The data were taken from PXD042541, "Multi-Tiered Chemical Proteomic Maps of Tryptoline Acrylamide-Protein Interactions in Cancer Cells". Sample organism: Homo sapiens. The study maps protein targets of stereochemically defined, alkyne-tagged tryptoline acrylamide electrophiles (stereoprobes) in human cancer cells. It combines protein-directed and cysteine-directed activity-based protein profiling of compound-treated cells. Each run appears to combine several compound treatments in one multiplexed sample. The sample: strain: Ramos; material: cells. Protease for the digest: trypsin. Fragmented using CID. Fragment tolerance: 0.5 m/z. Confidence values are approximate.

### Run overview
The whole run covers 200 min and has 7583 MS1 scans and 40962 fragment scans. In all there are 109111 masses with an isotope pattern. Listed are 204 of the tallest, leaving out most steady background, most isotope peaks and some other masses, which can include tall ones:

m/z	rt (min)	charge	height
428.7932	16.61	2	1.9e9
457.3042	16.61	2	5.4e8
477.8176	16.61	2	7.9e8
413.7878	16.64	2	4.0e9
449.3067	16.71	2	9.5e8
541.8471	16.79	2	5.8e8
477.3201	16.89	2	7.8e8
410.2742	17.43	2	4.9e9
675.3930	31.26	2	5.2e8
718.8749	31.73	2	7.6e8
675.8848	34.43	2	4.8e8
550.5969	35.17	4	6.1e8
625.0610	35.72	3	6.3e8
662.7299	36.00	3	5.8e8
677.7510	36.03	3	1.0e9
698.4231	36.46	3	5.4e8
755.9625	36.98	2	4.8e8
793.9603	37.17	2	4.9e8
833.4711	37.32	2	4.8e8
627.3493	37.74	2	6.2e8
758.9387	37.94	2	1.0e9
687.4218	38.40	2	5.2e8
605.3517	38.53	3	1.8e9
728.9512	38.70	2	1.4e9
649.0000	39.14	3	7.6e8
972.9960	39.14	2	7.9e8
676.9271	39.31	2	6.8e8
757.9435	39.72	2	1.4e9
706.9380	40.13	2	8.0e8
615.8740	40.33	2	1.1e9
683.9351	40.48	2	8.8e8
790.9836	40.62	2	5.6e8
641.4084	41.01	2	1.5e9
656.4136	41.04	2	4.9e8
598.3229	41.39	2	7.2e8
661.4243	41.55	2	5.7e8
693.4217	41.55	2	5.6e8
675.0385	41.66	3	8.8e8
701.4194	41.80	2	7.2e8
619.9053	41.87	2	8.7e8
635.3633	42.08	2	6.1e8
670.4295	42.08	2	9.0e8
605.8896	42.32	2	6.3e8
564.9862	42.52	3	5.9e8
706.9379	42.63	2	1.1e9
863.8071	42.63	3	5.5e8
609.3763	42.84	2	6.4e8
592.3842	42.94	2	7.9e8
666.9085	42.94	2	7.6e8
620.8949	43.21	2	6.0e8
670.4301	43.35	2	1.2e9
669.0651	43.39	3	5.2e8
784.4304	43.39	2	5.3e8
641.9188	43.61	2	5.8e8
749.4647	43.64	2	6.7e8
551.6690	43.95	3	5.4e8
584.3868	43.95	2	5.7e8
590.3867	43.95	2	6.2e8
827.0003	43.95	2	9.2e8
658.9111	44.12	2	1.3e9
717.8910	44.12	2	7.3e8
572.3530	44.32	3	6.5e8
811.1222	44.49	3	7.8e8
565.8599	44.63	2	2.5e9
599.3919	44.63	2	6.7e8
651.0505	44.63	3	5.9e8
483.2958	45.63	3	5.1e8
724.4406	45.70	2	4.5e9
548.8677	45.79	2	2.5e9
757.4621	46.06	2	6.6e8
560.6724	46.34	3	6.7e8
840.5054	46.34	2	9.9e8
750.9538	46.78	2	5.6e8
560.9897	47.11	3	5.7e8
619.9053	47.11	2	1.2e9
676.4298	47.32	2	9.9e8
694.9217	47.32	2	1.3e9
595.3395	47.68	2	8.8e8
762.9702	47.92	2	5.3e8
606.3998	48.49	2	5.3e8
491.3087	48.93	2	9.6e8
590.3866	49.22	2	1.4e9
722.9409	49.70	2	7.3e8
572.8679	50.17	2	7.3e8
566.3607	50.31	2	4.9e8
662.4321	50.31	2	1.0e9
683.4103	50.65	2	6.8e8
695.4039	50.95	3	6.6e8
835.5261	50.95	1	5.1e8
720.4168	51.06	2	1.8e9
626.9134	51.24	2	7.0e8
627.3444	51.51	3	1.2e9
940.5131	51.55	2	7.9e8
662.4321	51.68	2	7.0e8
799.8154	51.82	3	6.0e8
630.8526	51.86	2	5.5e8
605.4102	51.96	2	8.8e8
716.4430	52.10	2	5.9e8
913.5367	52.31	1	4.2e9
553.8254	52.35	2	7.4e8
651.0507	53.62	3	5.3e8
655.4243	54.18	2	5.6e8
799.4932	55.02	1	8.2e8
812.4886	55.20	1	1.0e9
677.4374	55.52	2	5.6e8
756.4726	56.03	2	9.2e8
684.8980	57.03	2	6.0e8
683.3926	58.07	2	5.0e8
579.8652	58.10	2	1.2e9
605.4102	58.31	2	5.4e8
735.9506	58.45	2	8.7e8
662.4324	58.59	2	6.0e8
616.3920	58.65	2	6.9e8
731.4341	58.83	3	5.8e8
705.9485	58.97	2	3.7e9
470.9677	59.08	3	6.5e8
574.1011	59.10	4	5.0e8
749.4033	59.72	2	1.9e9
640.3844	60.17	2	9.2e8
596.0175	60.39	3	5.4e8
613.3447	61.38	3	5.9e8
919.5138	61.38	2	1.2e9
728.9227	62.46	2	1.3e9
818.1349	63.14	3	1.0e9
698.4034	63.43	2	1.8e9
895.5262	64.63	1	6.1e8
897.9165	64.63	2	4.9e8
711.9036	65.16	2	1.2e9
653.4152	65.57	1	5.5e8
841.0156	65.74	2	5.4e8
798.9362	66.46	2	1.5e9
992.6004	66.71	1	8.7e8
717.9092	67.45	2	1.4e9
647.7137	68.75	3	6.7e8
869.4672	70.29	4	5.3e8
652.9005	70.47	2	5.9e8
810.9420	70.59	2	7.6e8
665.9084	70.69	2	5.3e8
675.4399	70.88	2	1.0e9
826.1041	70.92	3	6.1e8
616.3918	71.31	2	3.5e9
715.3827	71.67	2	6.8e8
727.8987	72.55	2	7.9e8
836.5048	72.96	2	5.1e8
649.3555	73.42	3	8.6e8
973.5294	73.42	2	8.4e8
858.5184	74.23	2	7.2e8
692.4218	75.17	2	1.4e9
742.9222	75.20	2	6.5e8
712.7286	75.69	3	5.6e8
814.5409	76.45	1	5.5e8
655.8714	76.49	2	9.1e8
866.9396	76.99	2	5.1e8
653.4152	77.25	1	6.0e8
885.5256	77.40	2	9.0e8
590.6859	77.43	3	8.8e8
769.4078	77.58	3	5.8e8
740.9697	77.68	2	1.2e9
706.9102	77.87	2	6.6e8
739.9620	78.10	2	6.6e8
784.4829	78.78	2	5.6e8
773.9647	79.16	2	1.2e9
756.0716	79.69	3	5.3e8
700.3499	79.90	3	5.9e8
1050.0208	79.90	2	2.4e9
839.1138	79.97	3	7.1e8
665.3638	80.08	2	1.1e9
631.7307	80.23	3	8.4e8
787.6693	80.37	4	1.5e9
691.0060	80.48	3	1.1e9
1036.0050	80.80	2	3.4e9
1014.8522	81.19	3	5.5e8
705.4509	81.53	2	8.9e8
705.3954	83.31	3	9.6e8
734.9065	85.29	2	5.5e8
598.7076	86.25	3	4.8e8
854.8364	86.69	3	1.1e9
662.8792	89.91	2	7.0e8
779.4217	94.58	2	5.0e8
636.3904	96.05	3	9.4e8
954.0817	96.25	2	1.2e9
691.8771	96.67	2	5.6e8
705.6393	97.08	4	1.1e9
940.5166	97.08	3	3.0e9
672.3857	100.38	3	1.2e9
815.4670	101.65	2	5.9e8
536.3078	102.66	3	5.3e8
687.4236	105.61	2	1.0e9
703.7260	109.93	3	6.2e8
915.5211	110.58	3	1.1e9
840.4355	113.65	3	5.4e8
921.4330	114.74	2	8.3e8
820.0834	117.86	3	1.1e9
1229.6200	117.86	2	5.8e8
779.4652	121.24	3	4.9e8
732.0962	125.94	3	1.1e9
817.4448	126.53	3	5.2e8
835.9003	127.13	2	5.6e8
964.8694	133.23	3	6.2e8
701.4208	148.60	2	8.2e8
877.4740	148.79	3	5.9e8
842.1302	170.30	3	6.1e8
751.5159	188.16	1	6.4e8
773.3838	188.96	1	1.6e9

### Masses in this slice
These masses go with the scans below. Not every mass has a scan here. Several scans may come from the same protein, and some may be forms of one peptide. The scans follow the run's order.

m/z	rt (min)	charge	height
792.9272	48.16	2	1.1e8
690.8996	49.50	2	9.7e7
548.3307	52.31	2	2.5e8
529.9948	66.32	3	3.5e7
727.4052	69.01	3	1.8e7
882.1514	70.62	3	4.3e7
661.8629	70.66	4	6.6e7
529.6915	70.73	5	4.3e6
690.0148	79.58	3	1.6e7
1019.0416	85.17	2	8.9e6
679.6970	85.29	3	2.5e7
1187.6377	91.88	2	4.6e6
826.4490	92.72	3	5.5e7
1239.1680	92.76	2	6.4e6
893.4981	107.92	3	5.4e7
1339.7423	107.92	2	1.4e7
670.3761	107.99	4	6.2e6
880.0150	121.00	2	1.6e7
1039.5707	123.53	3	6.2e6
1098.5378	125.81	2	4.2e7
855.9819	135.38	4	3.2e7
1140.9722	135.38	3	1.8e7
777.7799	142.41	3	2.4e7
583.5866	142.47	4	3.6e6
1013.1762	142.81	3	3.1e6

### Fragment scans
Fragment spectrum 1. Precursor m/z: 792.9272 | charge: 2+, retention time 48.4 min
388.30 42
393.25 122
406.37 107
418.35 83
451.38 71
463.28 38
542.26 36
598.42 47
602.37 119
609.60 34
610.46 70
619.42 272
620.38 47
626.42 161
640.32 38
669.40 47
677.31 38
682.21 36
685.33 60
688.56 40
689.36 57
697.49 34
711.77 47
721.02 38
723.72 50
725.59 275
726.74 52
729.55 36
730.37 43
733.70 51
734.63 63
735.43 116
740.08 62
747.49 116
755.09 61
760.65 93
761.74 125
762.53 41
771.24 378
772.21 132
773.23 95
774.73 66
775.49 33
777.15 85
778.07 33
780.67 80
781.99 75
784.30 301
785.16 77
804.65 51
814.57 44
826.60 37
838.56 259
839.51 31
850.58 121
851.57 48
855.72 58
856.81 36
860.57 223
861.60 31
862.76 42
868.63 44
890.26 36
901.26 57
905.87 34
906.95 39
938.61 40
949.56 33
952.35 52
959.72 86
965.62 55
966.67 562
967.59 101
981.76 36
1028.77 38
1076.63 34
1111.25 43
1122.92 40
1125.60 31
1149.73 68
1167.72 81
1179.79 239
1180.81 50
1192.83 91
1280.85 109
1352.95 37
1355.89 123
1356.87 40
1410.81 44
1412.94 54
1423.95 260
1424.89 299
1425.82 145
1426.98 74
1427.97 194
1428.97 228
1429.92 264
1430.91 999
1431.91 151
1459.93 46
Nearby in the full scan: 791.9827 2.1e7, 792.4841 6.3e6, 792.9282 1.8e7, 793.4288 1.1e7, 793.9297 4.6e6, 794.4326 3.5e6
Rank 1: [+304.2071]-TGYVLQPESMR
Estimated probability: 99%
Protein: 1-phosphatidylinositol 4,5-bisphosphate phosphodiesterase gamma-2 (PLCG2, P16885)
Matched peaks: 393.25 = y_3+, 406.37 = b_1+, 598.42 = a_3+, 602.37 = y_5-NH3+, 619.42 = y_5+, 620.38 = y_5+ isotope, 626.42 = b_3+, 697.49 = a_4+, 725.59 = b_4+, 726.74 = b_4+ isotope, 729.55 = y_6-H2O+, 747.49 = y_6+, 784.30 = parent-H2O++, 838.56 = b_5+, 839.51 = b_5+ isotope, 860.57 = y_7+, 861.60 = y_7+ isotope, 949.56 = b_6-NH3+, 959.72 = y_8+, 966.67 = b_6+, 967.59 = b_6+ isotope, 1179.79 = y_10+, 1180.81 = y_10+ isotope, 1192.83 = b_8+, 1410.81 = b_10+

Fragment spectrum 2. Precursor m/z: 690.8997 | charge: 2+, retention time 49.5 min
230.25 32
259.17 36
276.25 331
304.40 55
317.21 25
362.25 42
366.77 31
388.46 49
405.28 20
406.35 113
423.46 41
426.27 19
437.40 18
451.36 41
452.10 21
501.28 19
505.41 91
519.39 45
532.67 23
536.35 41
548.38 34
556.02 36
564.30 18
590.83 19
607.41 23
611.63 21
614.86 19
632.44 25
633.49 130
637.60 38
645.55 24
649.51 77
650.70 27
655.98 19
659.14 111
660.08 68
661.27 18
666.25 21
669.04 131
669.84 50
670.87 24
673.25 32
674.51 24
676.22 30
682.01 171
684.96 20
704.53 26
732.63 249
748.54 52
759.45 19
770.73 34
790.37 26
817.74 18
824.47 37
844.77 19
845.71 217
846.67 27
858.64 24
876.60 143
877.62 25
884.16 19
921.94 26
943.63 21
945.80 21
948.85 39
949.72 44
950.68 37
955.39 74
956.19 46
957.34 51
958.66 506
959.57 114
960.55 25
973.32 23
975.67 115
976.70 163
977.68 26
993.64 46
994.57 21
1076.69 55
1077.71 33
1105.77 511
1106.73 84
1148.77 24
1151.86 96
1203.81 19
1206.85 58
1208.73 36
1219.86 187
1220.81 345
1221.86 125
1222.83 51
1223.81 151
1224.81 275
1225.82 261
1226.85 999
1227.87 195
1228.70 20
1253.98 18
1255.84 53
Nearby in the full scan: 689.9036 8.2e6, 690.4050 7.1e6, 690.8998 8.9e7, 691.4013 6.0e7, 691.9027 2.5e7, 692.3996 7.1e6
Rank 1: [+304.2071]-TVQVIMETR
Estimated probability: 99%
Protein: 1-phosphatidylinositol 4,5-bisphosphate phosphodiesterase gamma-2 (PLCG2, P16885)
Matched peaks: 276.25 = y_2+, 405.28 = y_3+, 406.35 = b_1+, 505.41 = b_2+, 519.39 = y_4-NH3+, 536.35 = y_4+, 632.44 = y_5-NH3+, 633.49 = b_3+, 649.51 = y_5+, 650.70 = y_5+ isotope, 682.01 = parent-H2O++, 704.53 = a_4+, 732.63 = b_4+, 748.54 = y_6+, 845.71 = b_5+, 846.67 = b_5+ isotope, 858.64 = y_7-H2O+, 876.60 = y_7+, 877.62 = y_7+ isotope, 958.66 = b_6-H2O+ or y_8-NH3+, 975.67 = y_8+, 976.70 = b_6+, 977.68 = b_6+ isotope, 1105.77 = b_7+, 1106.73 = b_7+ isotope, 1206.85 = b_8+

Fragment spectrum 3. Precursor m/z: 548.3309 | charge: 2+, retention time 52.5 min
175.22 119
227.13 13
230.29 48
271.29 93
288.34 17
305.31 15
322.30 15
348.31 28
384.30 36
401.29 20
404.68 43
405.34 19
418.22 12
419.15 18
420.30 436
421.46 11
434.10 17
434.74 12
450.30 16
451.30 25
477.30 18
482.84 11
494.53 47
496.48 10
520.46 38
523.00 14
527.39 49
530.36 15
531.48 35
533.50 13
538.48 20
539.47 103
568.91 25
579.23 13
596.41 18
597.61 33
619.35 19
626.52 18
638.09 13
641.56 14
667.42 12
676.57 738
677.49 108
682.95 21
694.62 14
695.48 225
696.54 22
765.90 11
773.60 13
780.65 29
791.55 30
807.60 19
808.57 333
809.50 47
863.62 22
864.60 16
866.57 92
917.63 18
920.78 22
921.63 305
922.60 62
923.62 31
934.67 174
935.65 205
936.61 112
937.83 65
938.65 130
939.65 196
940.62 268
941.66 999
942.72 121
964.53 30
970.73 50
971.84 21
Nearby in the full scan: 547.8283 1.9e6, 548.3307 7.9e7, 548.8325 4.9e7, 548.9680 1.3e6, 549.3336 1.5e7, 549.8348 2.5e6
Rank 1: [+304.2071]-DGAFLIR
Estimated probability: 95%
Protein: 1-phosphatidylinositol 4,5-bisphosphate phosphodiesterase gamma-2 (PLCG2, P16885) (or a close relative)
Matched peaks: 175.22 = y_1+, 271.29 = y_2-NH3+, 384.30 = y_3-NH3+, 401.29 = y_3+, 420.30 = b_1+, 421.46 = b_1+ isotope, 520.46 = a_3+, 531.48 = y_4-NH3+, 539.47 = parent-H2O++, 676.57 = y_6+, 695.48 = b_4+, 696.54 = b_4+ isotope, 780.65 = a_5+, 791.55 = b_5-NH3+, 808.57 = b_5+, 809.50 = b_5+ isotope, 921.63 = b_6+, 922.60 = b_6+ isotope

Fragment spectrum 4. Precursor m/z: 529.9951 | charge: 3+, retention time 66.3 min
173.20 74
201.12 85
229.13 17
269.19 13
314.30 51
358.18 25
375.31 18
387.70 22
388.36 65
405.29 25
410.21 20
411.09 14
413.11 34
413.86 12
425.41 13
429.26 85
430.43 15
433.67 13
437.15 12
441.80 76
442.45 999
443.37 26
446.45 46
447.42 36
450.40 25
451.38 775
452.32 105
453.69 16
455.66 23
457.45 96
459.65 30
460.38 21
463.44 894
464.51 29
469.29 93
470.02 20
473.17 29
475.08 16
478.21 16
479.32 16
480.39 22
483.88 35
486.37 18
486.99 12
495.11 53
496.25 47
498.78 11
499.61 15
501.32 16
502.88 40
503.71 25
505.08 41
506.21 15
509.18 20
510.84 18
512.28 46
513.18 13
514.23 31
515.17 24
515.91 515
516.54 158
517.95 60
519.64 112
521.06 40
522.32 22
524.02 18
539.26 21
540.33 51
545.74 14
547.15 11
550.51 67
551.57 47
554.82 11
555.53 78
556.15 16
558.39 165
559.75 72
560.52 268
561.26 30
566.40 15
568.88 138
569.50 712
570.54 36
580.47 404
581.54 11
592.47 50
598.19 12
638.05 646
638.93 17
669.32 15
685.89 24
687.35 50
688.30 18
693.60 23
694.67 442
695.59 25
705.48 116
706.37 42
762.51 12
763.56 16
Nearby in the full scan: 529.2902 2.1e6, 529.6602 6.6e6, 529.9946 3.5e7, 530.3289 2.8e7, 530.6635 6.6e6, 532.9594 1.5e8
Rank 1: SILDEFK[+304.2071]K[+304.2071]
Estimated probability: 99%
Protein: 1-phosphatidylinositol 4,5-bisphosphate phosphodiesterase gamma-2 (PLCG2, P16885)
Matched peaks: 173.20 = a_2+, 201.12 = b_2+, 314.30 = b_3+, 429.26 = b_4+, 430.43 = b_4+ isotope, 442.45 = y_2++, 451.38 = y_1+, 452.32 = y_1+ isotope, 457.45 = y_6-H2O+++, 463.44 = y_6+++, 515.91 = y_3++, 558.39 = b_5+, 560.52 = b_7-H2O++, 569.50 = b_7++, 580.47 = y_4++, 638.05 = y_5++, 694.67 = y_6++, 705.48 = b_6+, 706.37 = b_6+ isotope

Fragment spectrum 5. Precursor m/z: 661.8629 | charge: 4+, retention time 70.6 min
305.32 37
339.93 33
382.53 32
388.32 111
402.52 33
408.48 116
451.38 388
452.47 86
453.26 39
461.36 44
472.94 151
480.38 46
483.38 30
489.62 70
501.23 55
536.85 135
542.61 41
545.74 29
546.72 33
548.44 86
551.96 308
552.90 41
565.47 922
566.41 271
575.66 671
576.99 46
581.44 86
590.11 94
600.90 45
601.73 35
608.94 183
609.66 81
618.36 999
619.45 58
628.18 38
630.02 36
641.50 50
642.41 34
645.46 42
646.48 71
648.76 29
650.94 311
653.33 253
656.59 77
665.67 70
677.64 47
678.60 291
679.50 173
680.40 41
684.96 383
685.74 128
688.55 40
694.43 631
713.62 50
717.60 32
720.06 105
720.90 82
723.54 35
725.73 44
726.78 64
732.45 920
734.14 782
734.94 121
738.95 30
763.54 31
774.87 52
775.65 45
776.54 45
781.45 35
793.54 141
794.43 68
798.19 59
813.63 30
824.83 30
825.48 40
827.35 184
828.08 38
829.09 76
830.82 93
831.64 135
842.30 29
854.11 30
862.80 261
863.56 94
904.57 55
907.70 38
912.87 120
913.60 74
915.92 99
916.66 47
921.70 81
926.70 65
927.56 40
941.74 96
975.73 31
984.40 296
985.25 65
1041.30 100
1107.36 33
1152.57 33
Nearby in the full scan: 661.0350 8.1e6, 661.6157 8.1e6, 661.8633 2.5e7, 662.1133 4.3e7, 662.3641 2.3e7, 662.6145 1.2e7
Rank 1: [+304.2071]-FLIHEQQEHWAQDLNK[+304.2071]
Estimated probability: 99%
Protein: 1-phosphatidylinositol 4,5-bisphosphate phosphodiesterase gamma-2 (PLCG2, P16885)
Matched peaks: 408.48 = b_4++, 451.38 = y_1+, 452.47 = y_1+ isotope, 472.94 = b_5++, 536.85 = b_6++, 548.44 = y_2-NH3+ or b_2-NH3+, 551.96 = b_10+++, 565.47 = y_2+ or b_2+, 575.66 = b_11+++, 590.11 = y_7++, 618.36 = b_12+++, 678.60 = y_3+ or b_3+, 694.43 = y_14+++ or b_14+++, 734.14 = b_9++, 776.54 = y_4-NH3+, 793.54 = y_4+, 794.43 = y_4+ isotope, 827.35 = b_10++, 862.80 = b_11++, 904.57 = y_5-NH3+, 915.92 = y_12++, 921.70 = y_5+, 984.40 = y_13++ or b_13++

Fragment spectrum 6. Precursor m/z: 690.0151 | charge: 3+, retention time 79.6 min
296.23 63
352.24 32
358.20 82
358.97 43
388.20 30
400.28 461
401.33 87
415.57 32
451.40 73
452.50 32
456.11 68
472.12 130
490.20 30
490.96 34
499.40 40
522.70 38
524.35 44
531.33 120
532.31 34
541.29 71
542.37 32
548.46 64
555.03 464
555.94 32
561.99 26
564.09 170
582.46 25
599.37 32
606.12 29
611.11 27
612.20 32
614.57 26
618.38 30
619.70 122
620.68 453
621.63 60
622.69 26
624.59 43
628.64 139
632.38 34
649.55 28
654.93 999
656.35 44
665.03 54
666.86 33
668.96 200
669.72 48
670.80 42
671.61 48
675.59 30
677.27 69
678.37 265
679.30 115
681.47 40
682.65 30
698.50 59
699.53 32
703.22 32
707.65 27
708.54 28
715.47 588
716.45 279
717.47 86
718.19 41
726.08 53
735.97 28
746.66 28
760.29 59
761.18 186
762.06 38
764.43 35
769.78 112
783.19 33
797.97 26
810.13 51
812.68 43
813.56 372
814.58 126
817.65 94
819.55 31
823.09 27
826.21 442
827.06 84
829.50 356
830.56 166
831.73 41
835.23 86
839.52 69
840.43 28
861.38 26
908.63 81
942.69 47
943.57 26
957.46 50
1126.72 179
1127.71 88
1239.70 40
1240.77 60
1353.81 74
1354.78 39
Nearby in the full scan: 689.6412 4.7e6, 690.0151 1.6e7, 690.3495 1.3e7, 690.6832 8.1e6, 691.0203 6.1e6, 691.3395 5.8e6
Rank 1: [+304.2071]-MYVDPSEINPSMPQR
Estimated probability: 99%
Protein: 1-phosphatidylinositol 4,5-bisphosphate phosphodiesterase gamma-2 (PLCG2, P16885)
Matched peaks: 358.20 = y_6++, 400.28 = y_3+, 401.33 = y_3+ isotope, 472.12 = y_8++, 531.33 = y_4+, 532.31 = y_4+ isotope, 555.03 = b_7-H2O++, 564.09 = b_7++, 599.37 = b_2+, 618.38 = y_5+, 620.68 = b_8++, 628.64 = y_11++, 698.50 = b_3+, 699.53 = b_3+ isotope, 715.47 = y_6+, 716.45 = y_6+ isotope, 769.78 = b_11++, 813.56 = b_4+, 814.58 = b_4+ isotope, 826.21 = b_12-H2O++, 829.50 = y_7+, 830.56 = y_7+ isotope, 835.23 = b_12++, 942.69 = y_8+, 943.57 = y_8+ isotope, 1126.72 = b_7+, 1127.71 = b_7+ isotope, 1239.70 = b_8+, 1353.81 = b_9+, 1354.78 = b_9+ isotope

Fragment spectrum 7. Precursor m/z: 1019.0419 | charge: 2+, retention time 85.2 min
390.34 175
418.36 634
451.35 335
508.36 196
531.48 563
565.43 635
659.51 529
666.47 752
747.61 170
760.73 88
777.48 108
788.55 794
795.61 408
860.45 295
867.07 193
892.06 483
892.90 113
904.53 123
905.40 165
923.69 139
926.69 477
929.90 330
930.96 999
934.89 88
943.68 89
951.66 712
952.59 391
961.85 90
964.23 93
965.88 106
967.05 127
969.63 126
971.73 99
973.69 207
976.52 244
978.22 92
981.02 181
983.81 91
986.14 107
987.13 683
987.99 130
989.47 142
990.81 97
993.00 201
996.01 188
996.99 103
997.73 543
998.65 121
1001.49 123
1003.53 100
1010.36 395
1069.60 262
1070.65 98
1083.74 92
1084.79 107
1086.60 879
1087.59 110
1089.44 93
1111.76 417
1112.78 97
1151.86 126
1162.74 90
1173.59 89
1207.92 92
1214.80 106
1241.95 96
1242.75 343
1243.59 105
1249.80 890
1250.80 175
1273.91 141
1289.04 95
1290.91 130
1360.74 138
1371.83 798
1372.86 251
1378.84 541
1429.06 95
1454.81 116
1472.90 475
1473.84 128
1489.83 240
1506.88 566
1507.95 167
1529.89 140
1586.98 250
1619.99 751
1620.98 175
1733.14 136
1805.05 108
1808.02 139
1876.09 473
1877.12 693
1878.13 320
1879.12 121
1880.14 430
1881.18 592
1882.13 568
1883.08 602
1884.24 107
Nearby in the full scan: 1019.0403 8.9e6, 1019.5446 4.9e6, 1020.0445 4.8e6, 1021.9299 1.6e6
Rank 1: [+304.2071]-LLQEYC[+57.0215]METGGK[+304.2071]
Estimated probability: 99%
Protein: 1-phosphatidylinositol 4,5-bisphosphate phosphodiesterase gamma-2 (PLCG2, P16885)
Matched peaks: 390.34 = a_1+, 418.36 = b_1+, 451.35 = y_1+, 508.36 = y_2+, 531.48 = b_2+, 565.43 = y_3+, 659.51 = b_3+, 666.47 = y_4+, 788.55 = b_4+, 795.61 = y_5+, 923.69 = a_5+, 926.69 = y_6+, 951.66 = b_5+, 952.59 = b_5+ isotope, 1010.36 = parent-H2O++, 1069.60 = y_7-NH3+, 1070.65 = y_7-NH3+ isotope, 1083.74 = a_6+, 1086.60 = y_7+, 1087.59 = y_7+ isotope, 1111.76 = b_6+, 1112.78 = b_6+ isotope, 1242.75 = b_7+, 1243.59 = b_7+ isotope, 1249.80 = y_8+, 1250.80 = y_8+ isotope, 1360.74 = y_9-H2O+, 1371.83 = b_8+, 1372.86 = b_8+ isotope, 1378.84 = y_9+, 1454.81 = b_9-H2O+, 1472.90 = b_9+, 1473.84 = b_9+ isotope, 1506.88 = y_10+, 1507.95 = y_10+ isotope, 1529.89 = b_10+, 1586.98 = b_11+, 1619.99 = y_11+, 1620.98 = y_11+ isotope

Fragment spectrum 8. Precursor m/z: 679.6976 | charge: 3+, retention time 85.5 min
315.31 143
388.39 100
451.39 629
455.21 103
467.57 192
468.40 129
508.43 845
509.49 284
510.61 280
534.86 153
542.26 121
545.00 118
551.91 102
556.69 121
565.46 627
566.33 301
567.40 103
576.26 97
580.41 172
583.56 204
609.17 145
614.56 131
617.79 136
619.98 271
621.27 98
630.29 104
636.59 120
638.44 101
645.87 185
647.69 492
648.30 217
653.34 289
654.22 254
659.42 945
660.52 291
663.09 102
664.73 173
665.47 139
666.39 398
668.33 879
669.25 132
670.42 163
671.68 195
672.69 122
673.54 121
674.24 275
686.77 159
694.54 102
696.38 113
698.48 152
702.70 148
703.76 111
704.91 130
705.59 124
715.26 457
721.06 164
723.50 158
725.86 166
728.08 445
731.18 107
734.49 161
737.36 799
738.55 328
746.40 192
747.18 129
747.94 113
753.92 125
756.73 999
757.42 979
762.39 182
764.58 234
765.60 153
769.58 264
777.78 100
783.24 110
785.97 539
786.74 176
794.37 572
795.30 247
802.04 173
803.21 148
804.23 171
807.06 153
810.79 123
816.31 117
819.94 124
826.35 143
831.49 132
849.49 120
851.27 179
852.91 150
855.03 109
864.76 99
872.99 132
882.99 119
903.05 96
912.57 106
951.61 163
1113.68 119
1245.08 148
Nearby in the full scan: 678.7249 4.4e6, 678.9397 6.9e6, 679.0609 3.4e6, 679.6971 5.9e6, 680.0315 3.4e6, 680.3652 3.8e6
The same neutral mass as scan 7, at another charge and at about the same time. Shared peaks include scan 7's b_3+, b_5+, y_1+, y_2+, y_3+ and y_4+.
Rank 1: [+304.2071]-LLQEYC[+57.0215]METGGK[+304.2071]
Estimated probability: 99%
Protein: 1-phosphatidylinositol 4,5-bisphosphate phosphodiesterase gamma-2 (PLCG2, P16885)
Matched peaks: 451.39 = y_1+, 508.43 = y_2+, 509.49 = y_2+ isotope, 565.46 = y_3+, 566.33 = y_3+ isotope, 659.42 = b_3+, 660.52 = b_3+ isotope, 666.39 = y_4+, 728.08 = b_9-H2O++, 753.92 = y_10++, 756.73 = b_10-H2O++, 794.37 = b_11++, 951.61 = b_5+

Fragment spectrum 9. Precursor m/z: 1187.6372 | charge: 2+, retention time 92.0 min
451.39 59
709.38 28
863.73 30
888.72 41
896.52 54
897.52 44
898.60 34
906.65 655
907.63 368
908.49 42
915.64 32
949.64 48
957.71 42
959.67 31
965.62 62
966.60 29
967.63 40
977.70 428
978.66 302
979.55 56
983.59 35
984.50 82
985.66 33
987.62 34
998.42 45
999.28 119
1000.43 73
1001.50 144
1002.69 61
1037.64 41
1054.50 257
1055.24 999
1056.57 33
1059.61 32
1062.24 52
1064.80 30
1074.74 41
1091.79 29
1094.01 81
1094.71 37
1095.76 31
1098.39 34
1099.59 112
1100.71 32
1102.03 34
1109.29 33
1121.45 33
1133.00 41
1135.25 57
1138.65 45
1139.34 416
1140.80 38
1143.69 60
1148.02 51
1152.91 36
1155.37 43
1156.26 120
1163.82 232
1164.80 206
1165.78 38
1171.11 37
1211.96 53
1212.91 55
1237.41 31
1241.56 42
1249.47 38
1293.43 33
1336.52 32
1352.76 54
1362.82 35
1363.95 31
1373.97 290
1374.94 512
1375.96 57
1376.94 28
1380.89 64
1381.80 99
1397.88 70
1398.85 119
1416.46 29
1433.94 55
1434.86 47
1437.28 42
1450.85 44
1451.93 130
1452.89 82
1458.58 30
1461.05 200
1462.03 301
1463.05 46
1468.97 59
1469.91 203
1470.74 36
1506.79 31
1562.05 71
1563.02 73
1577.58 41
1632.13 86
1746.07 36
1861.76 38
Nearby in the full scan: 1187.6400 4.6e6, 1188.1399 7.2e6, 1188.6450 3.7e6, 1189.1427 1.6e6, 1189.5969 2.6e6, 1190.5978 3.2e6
Rank 1: TTVVNDNGLSPIWAPTQEK[+304.2071]
Estimated probability: 85%
Protein: 1-phosphatidylinositol 4,5-bisphosphate phosphodiesterase gamma-2 (PLCG2, P16885)
Matched peaks: 451.39 = y_1+, 888.72 = y_5-H2O+, 896.52 = b_9-H2O+, 906.65 = y_5+, 907.63 = y_5+ isotope, 959.67 = y_6-H2O+, 977.70 = y_6+, 978.66 = y_6+ isotope, 983.59 = b_10-H2O+, 984.50 = b_10-NH3+, 985.66 = b_10-NH3+ isotope, 1001.50 = b_10+, 1002.69 = b_10+ isotope, 1163.82 = y_7+, 1164.80 = y_7+ isotope, 1211.96 = b_12+, 1373.97 = y_9+, 1380.89 = b_13-NH3+, 1397.88 = b_13+, 1450.85 = b_14-H2O+, 1451.93 = b_14-NH3+, 1452.89 = b_14-NH3+ isotope, 1461.05 = y_10+, 1468.97 = b_14+

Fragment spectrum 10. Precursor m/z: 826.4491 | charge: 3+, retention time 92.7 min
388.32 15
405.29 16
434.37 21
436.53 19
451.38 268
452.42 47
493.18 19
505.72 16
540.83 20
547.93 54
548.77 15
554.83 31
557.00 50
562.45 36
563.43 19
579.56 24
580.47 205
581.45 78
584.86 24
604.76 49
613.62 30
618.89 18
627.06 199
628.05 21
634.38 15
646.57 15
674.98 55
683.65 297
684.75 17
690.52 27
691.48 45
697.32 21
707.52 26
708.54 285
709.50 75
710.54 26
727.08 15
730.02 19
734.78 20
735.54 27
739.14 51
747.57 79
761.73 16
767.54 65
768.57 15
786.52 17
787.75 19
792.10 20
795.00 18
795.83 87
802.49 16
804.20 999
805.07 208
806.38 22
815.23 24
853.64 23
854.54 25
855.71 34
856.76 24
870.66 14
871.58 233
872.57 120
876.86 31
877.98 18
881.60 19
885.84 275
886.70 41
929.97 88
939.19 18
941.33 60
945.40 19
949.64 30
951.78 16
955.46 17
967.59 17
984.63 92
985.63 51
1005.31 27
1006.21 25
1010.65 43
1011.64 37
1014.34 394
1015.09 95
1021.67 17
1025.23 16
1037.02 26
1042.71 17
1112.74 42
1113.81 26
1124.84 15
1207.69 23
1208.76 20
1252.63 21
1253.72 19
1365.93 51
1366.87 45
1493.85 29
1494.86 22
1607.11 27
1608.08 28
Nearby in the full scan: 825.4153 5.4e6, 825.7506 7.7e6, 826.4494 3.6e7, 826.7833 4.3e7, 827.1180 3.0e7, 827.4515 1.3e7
Rank 1: [+304.2071]-EFSVNENQLQLYQEK[+304.2071]
Estimated probability: 99%
Protein: 1-phosphatidylinositol 4,5-bisphosphate phosphodiesterase gamma-2 (PLCG2, P16885)
Matched peaks: 451.38 = y_1+, 452.42 = y_1+ isotope, 557.00 = y_6++, 562.45 = y_2-H2O+, 580.47 = y_2+, 613.62 = y_7++, 627.06 = b_8++, 683.65 = b_9++, 690.52 = y_3-H2O+, 691.48 = y_3-NH3+, 708.54 = y_3+, 709.50 = y_3+ isotope, 747.57 = b_10++, 767.54 = b_4+, 768.57 = b_4+ isotope, 804.20 = b_11++, 854.54 = y_4-NH3+, 871.58 = y_4+, 872.57 = y_4+ isotope, 885.84 = b_12++, 984.63 = y_5+, 985.63 = y_5+ isotope, 1010.65 = b_6+, 1014.34 = b_14++, 1112.74 = y_6+, 1113.81 = y_6+ isotope, 1252.63 = b_8+, 1253.72 = b_8+ isotope, 1365.93 = b_9+, 1366.87 = b_9+ isotope, 1493.85 = b_10+, 1494.86 = b_10+ isotope

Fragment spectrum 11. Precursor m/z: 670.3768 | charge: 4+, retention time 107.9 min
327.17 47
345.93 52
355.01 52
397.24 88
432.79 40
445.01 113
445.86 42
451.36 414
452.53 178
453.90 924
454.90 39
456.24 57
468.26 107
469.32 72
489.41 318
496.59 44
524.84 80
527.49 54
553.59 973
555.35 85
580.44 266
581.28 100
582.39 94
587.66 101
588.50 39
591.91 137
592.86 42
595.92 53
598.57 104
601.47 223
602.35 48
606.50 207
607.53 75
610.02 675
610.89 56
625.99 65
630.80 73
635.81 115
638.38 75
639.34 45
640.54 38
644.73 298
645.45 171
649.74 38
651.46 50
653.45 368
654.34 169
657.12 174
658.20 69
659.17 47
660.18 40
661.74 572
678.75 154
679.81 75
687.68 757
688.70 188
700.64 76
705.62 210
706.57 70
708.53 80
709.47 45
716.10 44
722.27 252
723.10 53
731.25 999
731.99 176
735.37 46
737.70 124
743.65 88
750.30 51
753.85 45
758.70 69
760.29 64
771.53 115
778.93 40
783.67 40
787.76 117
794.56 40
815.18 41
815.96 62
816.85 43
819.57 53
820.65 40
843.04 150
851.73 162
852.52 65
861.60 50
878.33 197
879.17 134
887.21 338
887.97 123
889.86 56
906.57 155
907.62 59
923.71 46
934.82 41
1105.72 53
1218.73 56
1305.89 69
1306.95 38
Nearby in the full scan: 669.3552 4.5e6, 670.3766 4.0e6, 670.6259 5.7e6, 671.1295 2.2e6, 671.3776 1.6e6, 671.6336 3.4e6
Compared with scan 9, the neutral mass is about 304.22 Da heavier. Shared peaks include that scan's y_1+ and y_5+. Moved by the same mass: that scan's b_10+ to 1305.89.
Rank 1: [+304.2071]-TTVVNDNGLSPIWAPTQEK[+304.2071]
Estimated probability: 99%
Protein: 1-phosphatidylinositol 4,5-bisphosphate phosphodiesterase gamma-2 (PLCG2, P16885)
Matched peaks: 451.36 = y_1+, 453.90 = y_5++, 489.41 = b_2-H2O+ or y_6++, 524.84 = b_7++, 553.59 = b_8++, 580.44 = y_2+, 581.28 = y_2+ isotope, 606.50 = b_3+, 607.53 = b_3+ isotope, 610.02 = b_9++, 653.45 = b_10++, 687.68 = y_9++, 705.62 = b_4+, 706.57 = b_4+ isotope, 708.53 = y_3+, 709.47 = y_3+ isotope, 731.25 = y_10++, 787.76 = y_11++, 819.57 = b_5+, 851.73 = b_13++, 887.21 = b_14++, 906.57 = y_5+, 907.62 = y_5+ isotope, 1218.73 = b_9+, 1305.89 = b_10+, 1306.95 = b_10+ isotope

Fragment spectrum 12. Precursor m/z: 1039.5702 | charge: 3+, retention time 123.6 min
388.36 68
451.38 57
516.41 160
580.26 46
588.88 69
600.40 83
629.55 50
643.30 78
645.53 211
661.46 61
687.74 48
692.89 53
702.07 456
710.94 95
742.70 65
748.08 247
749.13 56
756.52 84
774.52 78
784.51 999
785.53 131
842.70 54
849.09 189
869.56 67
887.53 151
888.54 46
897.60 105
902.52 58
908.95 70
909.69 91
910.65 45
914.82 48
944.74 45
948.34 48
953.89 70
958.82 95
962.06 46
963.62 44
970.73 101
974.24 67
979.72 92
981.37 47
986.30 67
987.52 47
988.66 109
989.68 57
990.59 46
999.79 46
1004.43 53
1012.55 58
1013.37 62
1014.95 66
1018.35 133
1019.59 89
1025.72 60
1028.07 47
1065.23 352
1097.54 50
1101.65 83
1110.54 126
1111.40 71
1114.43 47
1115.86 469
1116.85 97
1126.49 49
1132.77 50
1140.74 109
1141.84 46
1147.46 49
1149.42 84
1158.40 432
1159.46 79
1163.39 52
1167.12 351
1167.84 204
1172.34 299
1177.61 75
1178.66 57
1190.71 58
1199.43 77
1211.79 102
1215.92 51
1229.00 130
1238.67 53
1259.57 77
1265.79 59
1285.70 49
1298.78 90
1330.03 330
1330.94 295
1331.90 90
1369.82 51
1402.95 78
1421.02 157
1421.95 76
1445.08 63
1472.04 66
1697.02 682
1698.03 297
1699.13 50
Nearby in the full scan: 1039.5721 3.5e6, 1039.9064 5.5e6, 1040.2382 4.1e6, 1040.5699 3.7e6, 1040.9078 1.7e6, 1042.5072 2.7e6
Rank 1: EVFGDLLLTK[+304.2071]PTEASADQLPSPSQLR
Estimated probability: 99%
Protein: 1-phosphatidylinositol 4,5-bisphosphate phosphodiesterase gamma-2 (PLCG2, P16885)
Matched peaks: 600.40 = y_5+, 661.46 = b_6+, 702.07 = b_10-H2O++, 756.52 = b_7-H2O+, 774.52 = b_7+, 784.51 = y_7+, 785.53 = y_7+ isotope, 849.09 = y_16++, 869.56 = b_8-H2O+, 887.53 = b_8+, 888.54 = b_8+ isotope, 897.60 = y_8+, 970.73 = b_9-H2O+, 988.66 = b_9+, 989.68 = b_9+ isotope, 1025.72 = y_9+, 1065.23 = y_17++, 1101.65 = b_18-H2O++, 1110.54 = b_18++, 1115.86 = y_18++, 1140.74 = y_10+, 1141.84 = y_10+ isotope, 1158.40 = b_19-H2O++, 1167.12 = b_19++, 1172.34 = y_19++, 1211.79 = y_11+, 1215.92 = b_20++, 1229.00 = y_20++, 1298.78 = y_12+, 1369.82 = y_13+, 1402.95 = b_10-H2O+, 1421.02 = b_10+, 1421.95 = b_10+ isotope, 1445.08 = y_24++, 1472.04 = b_25++, 1697.02 = y_16+, 1698.03 = y_16+ isotope

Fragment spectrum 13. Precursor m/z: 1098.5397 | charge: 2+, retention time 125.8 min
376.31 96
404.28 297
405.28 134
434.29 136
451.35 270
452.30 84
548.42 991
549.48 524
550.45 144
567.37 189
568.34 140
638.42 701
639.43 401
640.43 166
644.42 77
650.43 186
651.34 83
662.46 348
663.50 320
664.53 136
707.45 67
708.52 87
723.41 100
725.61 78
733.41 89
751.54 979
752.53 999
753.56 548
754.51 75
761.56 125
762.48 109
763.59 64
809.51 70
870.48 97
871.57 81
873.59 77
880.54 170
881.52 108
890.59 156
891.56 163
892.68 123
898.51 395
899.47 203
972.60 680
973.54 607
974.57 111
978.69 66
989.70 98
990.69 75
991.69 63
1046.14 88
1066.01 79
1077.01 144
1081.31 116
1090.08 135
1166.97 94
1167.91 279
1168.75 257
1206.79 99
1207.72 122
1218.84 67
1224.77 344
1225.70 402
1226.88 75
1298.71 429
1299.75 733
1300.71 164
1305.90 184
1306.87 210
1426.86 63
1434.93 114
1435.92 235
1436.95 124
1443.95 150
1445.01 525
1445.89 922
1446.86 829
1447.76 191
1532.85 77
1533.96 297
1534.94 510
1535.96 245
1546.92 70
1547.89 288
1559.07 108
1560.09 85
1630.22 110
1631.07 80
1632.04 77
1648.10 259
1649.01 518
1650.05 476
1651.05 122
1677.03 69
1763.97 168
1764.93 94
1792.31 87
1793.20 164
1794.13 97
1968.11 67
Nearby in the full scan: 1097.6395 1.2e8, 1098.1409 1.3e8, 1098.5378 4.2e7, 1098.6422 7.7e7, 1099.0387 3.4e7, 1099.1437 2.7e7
Rank 1: [+304.2071]-ESETFPNDYTLSFWR
Estimated probability: 99%
Protein: 1-phosphatidylinositol 4,5-bisphosphate phosphodiesterase gamma-2 (PLCG2, P16885)
Matched peaks: 434.29 = b_1+, 650.43 = b_3+, 651.34 = b_3+ isotope, 708.52 = y_5+, 723.41 = a_4+ or y_11++, 733.41 = b_4-H2O+, 751.54 = b_4+, 809.51 = y_6+, 870.48 = a_5+, 880.54 = b_5-H2O+, 881.52 = b_5-H2O+ isotope, 898.51 = b_5+, 899.47 = b_5+ isotope, 972.60 = y_7+, 1207.72 = b_8-NH3+, 1224.77 = b_8+, 1298.71 = y_10+, 1445.89 = y_11+, 1446.86 = y_11+ isotope, 1546.92 = y_12+

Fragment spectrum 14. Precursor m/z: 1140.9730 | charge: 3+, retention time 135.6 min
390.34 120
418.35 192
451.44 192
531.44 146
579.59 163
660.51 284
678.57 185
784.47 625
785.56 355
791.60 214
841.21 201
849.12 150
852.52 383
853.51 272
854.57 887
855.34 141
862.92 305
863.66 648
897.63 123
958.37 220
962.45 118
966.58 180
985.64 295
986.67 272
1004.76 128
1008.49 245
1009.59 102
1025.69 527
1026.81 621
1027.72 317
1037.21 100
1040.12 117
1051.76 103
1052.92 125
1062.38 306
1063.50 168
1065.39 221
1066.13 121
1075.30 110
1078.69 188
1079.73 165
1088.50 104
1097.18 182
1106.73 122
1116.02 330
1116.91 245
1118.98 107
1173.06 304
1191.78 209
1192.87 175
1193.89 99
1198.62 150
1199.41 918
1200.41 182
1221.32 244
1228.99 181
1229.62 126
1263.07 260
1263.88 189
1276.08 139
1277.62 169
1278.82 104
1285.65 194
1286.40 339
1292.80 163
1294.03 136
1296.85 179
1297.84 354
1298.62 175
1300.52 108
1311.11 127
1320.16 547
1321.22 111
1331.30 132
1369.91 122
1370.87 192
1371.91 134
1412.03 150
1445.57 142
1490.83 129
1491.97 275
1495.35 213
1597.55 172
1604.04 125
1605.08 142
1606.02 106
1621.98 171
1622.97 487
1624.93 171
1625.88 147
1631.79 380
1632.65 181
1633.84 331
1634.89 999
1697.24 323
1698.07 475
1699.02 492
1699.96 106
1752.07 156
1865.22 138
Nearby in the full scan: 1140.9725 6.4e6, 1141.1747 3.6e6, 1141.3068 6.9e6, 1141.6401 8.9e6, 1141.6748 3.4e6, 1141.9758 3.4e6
Against scan 12, this peptide measures about 304.21 Da heavier. The peaks in common include that scan's y_7+, y_8+, y_9+, y_13+, y_16++, y_17++, y_18++ and y_20++. Shifted by that mass, divided by the ion's charge: scan 12's b_7+ to 1078.69, b_8+ to 1191.78, b_9+ to 1292.80, b_18++ to 1263.07.
Rank 1: [+304.2071]-EVFGDLLLTK[+304.2071]PTEASADQLPSPSQLR
Estimated probability: 99%
Protein: 1-phosphatidylinositol 4,5-bisphosphate phosphodiesterase gamma-2 (PLCG2, P16885)
Matched peaks: 784.47 = y_7+, 785.56 = y_7+ isotope, 849.12 = y_16++, 852.52 = b_5+, 862.92 = b_10++, 897.63 = y_8+, 962.45 = b_12++, 1025.69 = y_9+, 1026.81 = b_13++, 1062.38 = b_14++, 1065.39 = y_17++, 1078.69 = b_7+, 1116.02 = y_18++, 1191.78 = b_8+, 1192.87 = b_8+ isotope, 1198.62 = b_17++, 1228.99 = y_20++, 1263.07 = b_18++, 1285.65 = y_21++, 1292.80 = b_9+, 1369.91 = y_13+

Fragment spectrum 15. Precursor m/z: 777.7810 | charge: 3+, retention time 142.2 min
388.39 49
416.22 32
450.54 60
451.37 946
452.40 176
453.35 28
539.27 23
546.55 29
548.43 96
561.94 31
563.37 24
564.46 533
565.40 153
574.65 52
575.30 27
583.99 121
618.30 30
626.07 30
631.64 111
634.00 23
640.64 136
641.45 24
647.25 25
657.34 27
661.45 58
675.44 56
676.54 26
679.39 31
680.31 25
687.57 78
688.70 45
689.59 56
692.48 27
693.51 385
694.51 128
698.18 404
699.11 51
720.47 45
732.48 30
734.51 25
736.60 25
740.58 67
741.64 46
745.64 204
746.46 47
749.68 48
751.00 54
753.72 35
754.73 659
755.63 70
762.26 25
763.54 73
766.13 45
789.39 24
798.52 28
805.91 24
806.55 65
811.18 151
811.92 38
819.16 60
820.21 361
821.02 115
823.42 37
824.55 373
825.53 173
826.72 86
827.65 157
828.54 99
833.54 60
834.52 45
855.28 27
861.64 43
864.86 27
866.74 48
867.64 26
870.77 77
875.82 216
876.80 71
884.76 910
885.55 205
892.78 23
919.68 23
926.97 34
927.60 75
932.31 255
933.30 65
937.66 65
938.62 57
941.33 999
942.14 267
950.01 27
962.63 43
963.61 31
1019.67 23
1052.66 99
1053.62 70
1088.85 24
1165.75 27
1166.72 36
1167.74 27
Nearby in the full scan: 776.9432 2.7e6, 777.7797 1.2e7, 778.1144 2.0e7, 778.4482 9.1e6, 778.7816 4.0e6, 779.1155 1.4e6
Rank 1: TADK[+304.2071]IEGFLDIMEIK[+304.2071]
Estimated probability: 99%
Protein: 1-phosphatidylinositol 4,5-bisphosphate phosphodiesterase gamma-2 (PLCG2, P16885)
Matched peaks: 451.37 = y_1+, 452.40 = y_1+ isotope, 564.46 = y_2+, 565.40 = y_2+ isotope, 631.64 = b_9-H2O++, 640.64 = b_9++, 693.51 = y_3+, 694.51 = y_3+ isotope, 698.18 = b_10++, 720.47 = b_4+, 745.64 = b_11-H2O++, 754.73 = b_11++, 811.18 = b_12-H2O++, 820.21 = b_12++, 824.55 = y_4+, 825.53 = y_4+ isotope, 833.54 = b_5+, 884.76 = b_13++, 932.31 = b_14-H2O++, 937.66 = y_5+, 941.33 = b_14++, 962.63 = b_6+, 963.61 = b_6+ isotope, 1019.67 = b_7+, 1052.66 = y_6+, 1053.62 = y_6+ isotope, 1165.75 = y_7+, 1166.72 = b_8+, 1167.74 = b_8+ isotope

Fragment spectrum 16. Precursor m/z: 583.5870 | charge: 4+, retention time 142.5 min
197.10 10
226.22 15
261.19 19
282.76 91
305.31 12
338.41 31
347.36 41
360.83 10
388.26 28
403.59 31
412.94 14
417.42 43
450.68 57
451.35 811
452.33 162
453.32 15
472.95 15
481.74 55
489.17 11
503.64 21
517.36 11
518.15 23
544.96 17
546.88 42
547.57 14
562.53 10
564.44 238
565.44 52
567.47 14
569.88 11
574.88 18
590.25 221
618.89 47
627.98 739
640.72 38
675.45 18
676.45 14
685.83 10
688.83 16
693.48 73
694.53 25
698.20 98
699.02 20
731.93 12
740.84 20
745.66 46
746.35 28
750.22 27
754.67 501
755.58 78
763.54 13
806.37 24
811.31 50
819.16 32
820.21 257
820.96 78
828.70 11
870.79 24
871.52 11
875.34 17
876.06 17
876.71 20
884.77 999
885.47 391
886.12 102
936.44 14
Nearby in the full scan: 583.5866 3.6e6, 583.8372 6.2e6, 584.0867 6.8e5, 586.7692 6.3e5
The same neutral mass as scan 15, at another charge and at about the same time. Shared peaks include that scan's b_10++, b_11++, b_12++, b_13++, y_1+, y_2+ and y_3+.
Rank 1: TADK[+304.2071]IEGFLDIMEIK[+304.2071]
Estimated probability: 99%
Protein: 1-phosphatidylinositol 4,5-bisphosphate phosphodiesterase gamma-2 (PLCG2, P16885)
Matched peaks: 282.76 = y_2++, 347.36 = y_3++, 417.42 = b_5++, 451.35 = y_1+, 452.33 = y_1+ isotope, 564.44 = y_2+, 565.44 = y_2+ isotope, 693.48 = y_3+, 694.53 = y_3+ isotope, 698.20 = b_10++, 750.22 = y_10++, 754.67 = b_11++, 820.21 = b_12++, 884.77 = b_13++

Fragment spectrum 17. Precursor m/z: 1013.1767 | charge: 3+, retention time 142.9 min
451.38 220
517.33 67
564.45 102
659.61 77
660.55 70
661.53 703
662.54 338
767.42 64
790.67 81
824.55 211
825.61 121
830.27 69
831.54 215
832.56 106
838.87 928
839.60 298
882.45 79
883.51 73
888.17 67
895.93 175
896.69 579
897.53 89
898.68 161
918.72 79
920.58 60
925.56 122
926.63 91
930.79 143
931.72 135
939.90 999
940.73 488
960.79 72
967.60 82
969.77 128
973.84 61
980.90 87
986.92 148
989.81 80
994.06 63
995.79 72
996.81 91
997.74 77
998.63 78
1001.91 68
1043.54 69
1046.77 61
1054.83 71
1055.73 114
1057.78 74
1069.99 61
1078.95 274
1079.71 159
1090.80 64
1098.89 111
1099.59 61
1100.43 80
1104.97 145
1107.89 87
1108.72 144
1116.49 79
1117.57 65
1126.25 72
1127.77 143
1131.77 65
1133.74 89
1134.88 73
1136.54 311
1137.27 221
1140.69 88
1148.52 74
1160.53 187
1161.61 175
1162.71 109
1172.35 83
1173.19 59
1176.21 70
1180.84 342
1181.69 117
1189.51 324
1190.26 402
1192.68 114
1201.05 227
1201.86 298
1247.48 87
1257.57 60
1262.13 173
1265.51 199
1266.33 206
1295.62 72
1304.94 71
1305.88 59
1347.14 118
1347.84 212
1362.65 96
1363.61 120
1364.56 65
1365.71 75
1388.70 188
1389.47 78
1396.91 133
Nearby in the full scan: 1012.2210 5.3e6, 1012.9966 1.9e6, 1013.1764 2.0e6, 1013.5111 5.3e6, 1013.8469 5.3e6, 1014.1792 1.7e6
Rank 1: FVVYEEDMFSDPNFLAHATYPIK[+304.2071]
Estimated probability: 99%
Protein: 1-phosphatidylinositol 4,5-bisphosphate phosphodiesterase gamma-2 (PLCG2, P16885)
Matched peaks: 451.38 = y_1+, 564.45 = y_2+, 659.61 = y_9++, 661.53 = y_3+, 662.54 = y_3+ isotope, 767.42 = b_6+, 824.55 = y_4+, 825.61 = y_4+ isotope, 838.87 = y_12++, 882.45 = b_7+, 895.93 = y_13++, 925.56 = y_5+, 926.63 = y_5+ isotope, 939.90 = y_14++, 996.81 = y_6+, 1078.95 = y_16++, 1107.89 = b_19++, 1133.74 = y_7+, 1134.88 = y_7+ isotope, 1136.54 = y_17++, 1160.53 = b_9+, 1189.51 = b_20++, 1201.05 = y_18++, 1247.48 = b_10+, 1265.51 = y_19++, 1347.14 = y_20++, 1362.65 = b_11+

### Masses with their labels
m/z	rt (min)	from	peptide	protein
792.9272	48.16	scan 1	[+304.2071]-TGYVLQPESMR	PLCG2
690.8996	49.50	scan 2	[+304.2071]-TVQVIMETR	PLCG2
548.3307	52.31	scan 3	[+304.2071]-DGAFLIR	PLCG2 (or a close relative)
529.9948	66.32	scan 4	SILDEFK[+304.2071]K[+304.2071]	PLCG2
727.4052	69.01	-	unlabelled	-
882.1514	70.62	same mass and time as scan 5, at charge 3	[+304.2071]-FLIHEQQEHWAQDLNK[+304.2071]	PLCG2
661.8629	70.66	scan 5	[+304.2071]-FLIHEQQEHWAQDLNK[+304.2071]	PLCG2
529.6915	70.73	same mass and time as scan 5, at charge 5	[+304.2071]-FLIHEQQEHWAQDLNK[+304.2071]	PLCG2
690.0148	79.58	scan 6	[+304.2071]-MYVDPSEINPSMPQR	PLCG2
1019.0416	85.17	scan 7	[+304.2071]-LLQEYC[+57.0215]METGGK[+304.2071]	PLCG2
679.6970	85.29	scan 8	[+304.2071]-LLQEYC[+57.0215]METGGK[+304.2071]	PLCG2
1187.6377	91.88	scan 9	TTVVNDNGLSPIWAPTQEK[+304.2071]	PLCG2
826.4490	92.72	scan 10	[+304.2071]-EFSVNENQLQLYQEK[+304.2071]	PLCG2
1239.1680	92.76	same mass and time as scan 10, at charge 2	[+304.2071]-EFSVNENQLQLYQEK[+304.2071]	PLCG2
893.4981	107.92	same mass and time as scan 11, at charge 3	[+304.2071]-TTVVNDNGLSPIWAPTQEK[+304.2071]	PLCG2
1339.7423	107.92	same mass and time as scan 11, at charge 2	[+304.2071]-TTVVNDNGLSPIWAPTQEK[+304.2071]	PLCG2
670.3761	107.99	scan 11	[+304.2071]-TTVVNDNGLSPIWAPTQEK[+304.2071]	PLCG2
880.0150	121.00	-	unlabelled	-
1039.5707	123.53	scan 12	EVFGDLLLTK[+304.2071]PTEASADQLPSPSQLR	PLCG2
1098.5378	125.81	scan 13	[+304.2071]-ESETFPNDYTLSFWR	PLCG2
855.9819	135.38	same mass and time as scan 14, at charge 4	[+304.2071]-EVFGDLLLTK[+304.2071]PTEASADQLPSPSQLR	PLCG2
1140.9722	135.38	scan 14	[+304.2071]-EVFGDLLLTK[+304.2071]PTEASADQLPSPSQLR	PLCG2
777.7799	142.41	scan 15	TADK[+304.2071]IEGFLDIMEIK[+304.2071]	PLCG2
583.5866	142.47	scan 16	TADK[+304.2071]IEGFLDIMEIK[+304.2071]	PLCG2
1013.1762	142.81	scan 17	FVVYEEDMFSDPNFLAHATYPIK[+304.2071]	PLCG2

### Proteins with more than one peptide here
- Scans 1, 2, 3, 4, 5, 6, 7, 8, 9, 10, 11, 12, 13, 14, 15, 16 and 17: 13 peptides of 1-phosphatidylinositol 4,5-bisphosphate phosphodiesterase gamma-2 (PLCG2, P16885). These scans cover residues 42-50, 57-71, 216-223, 249-264, 423-448, 546-557, 565-579, 666-672, 758-772, 1034-1044, 1101-1119, 1134-1156 and 1234-1248 of its 1265 residues. 1 of the peptides could also come from a close relative.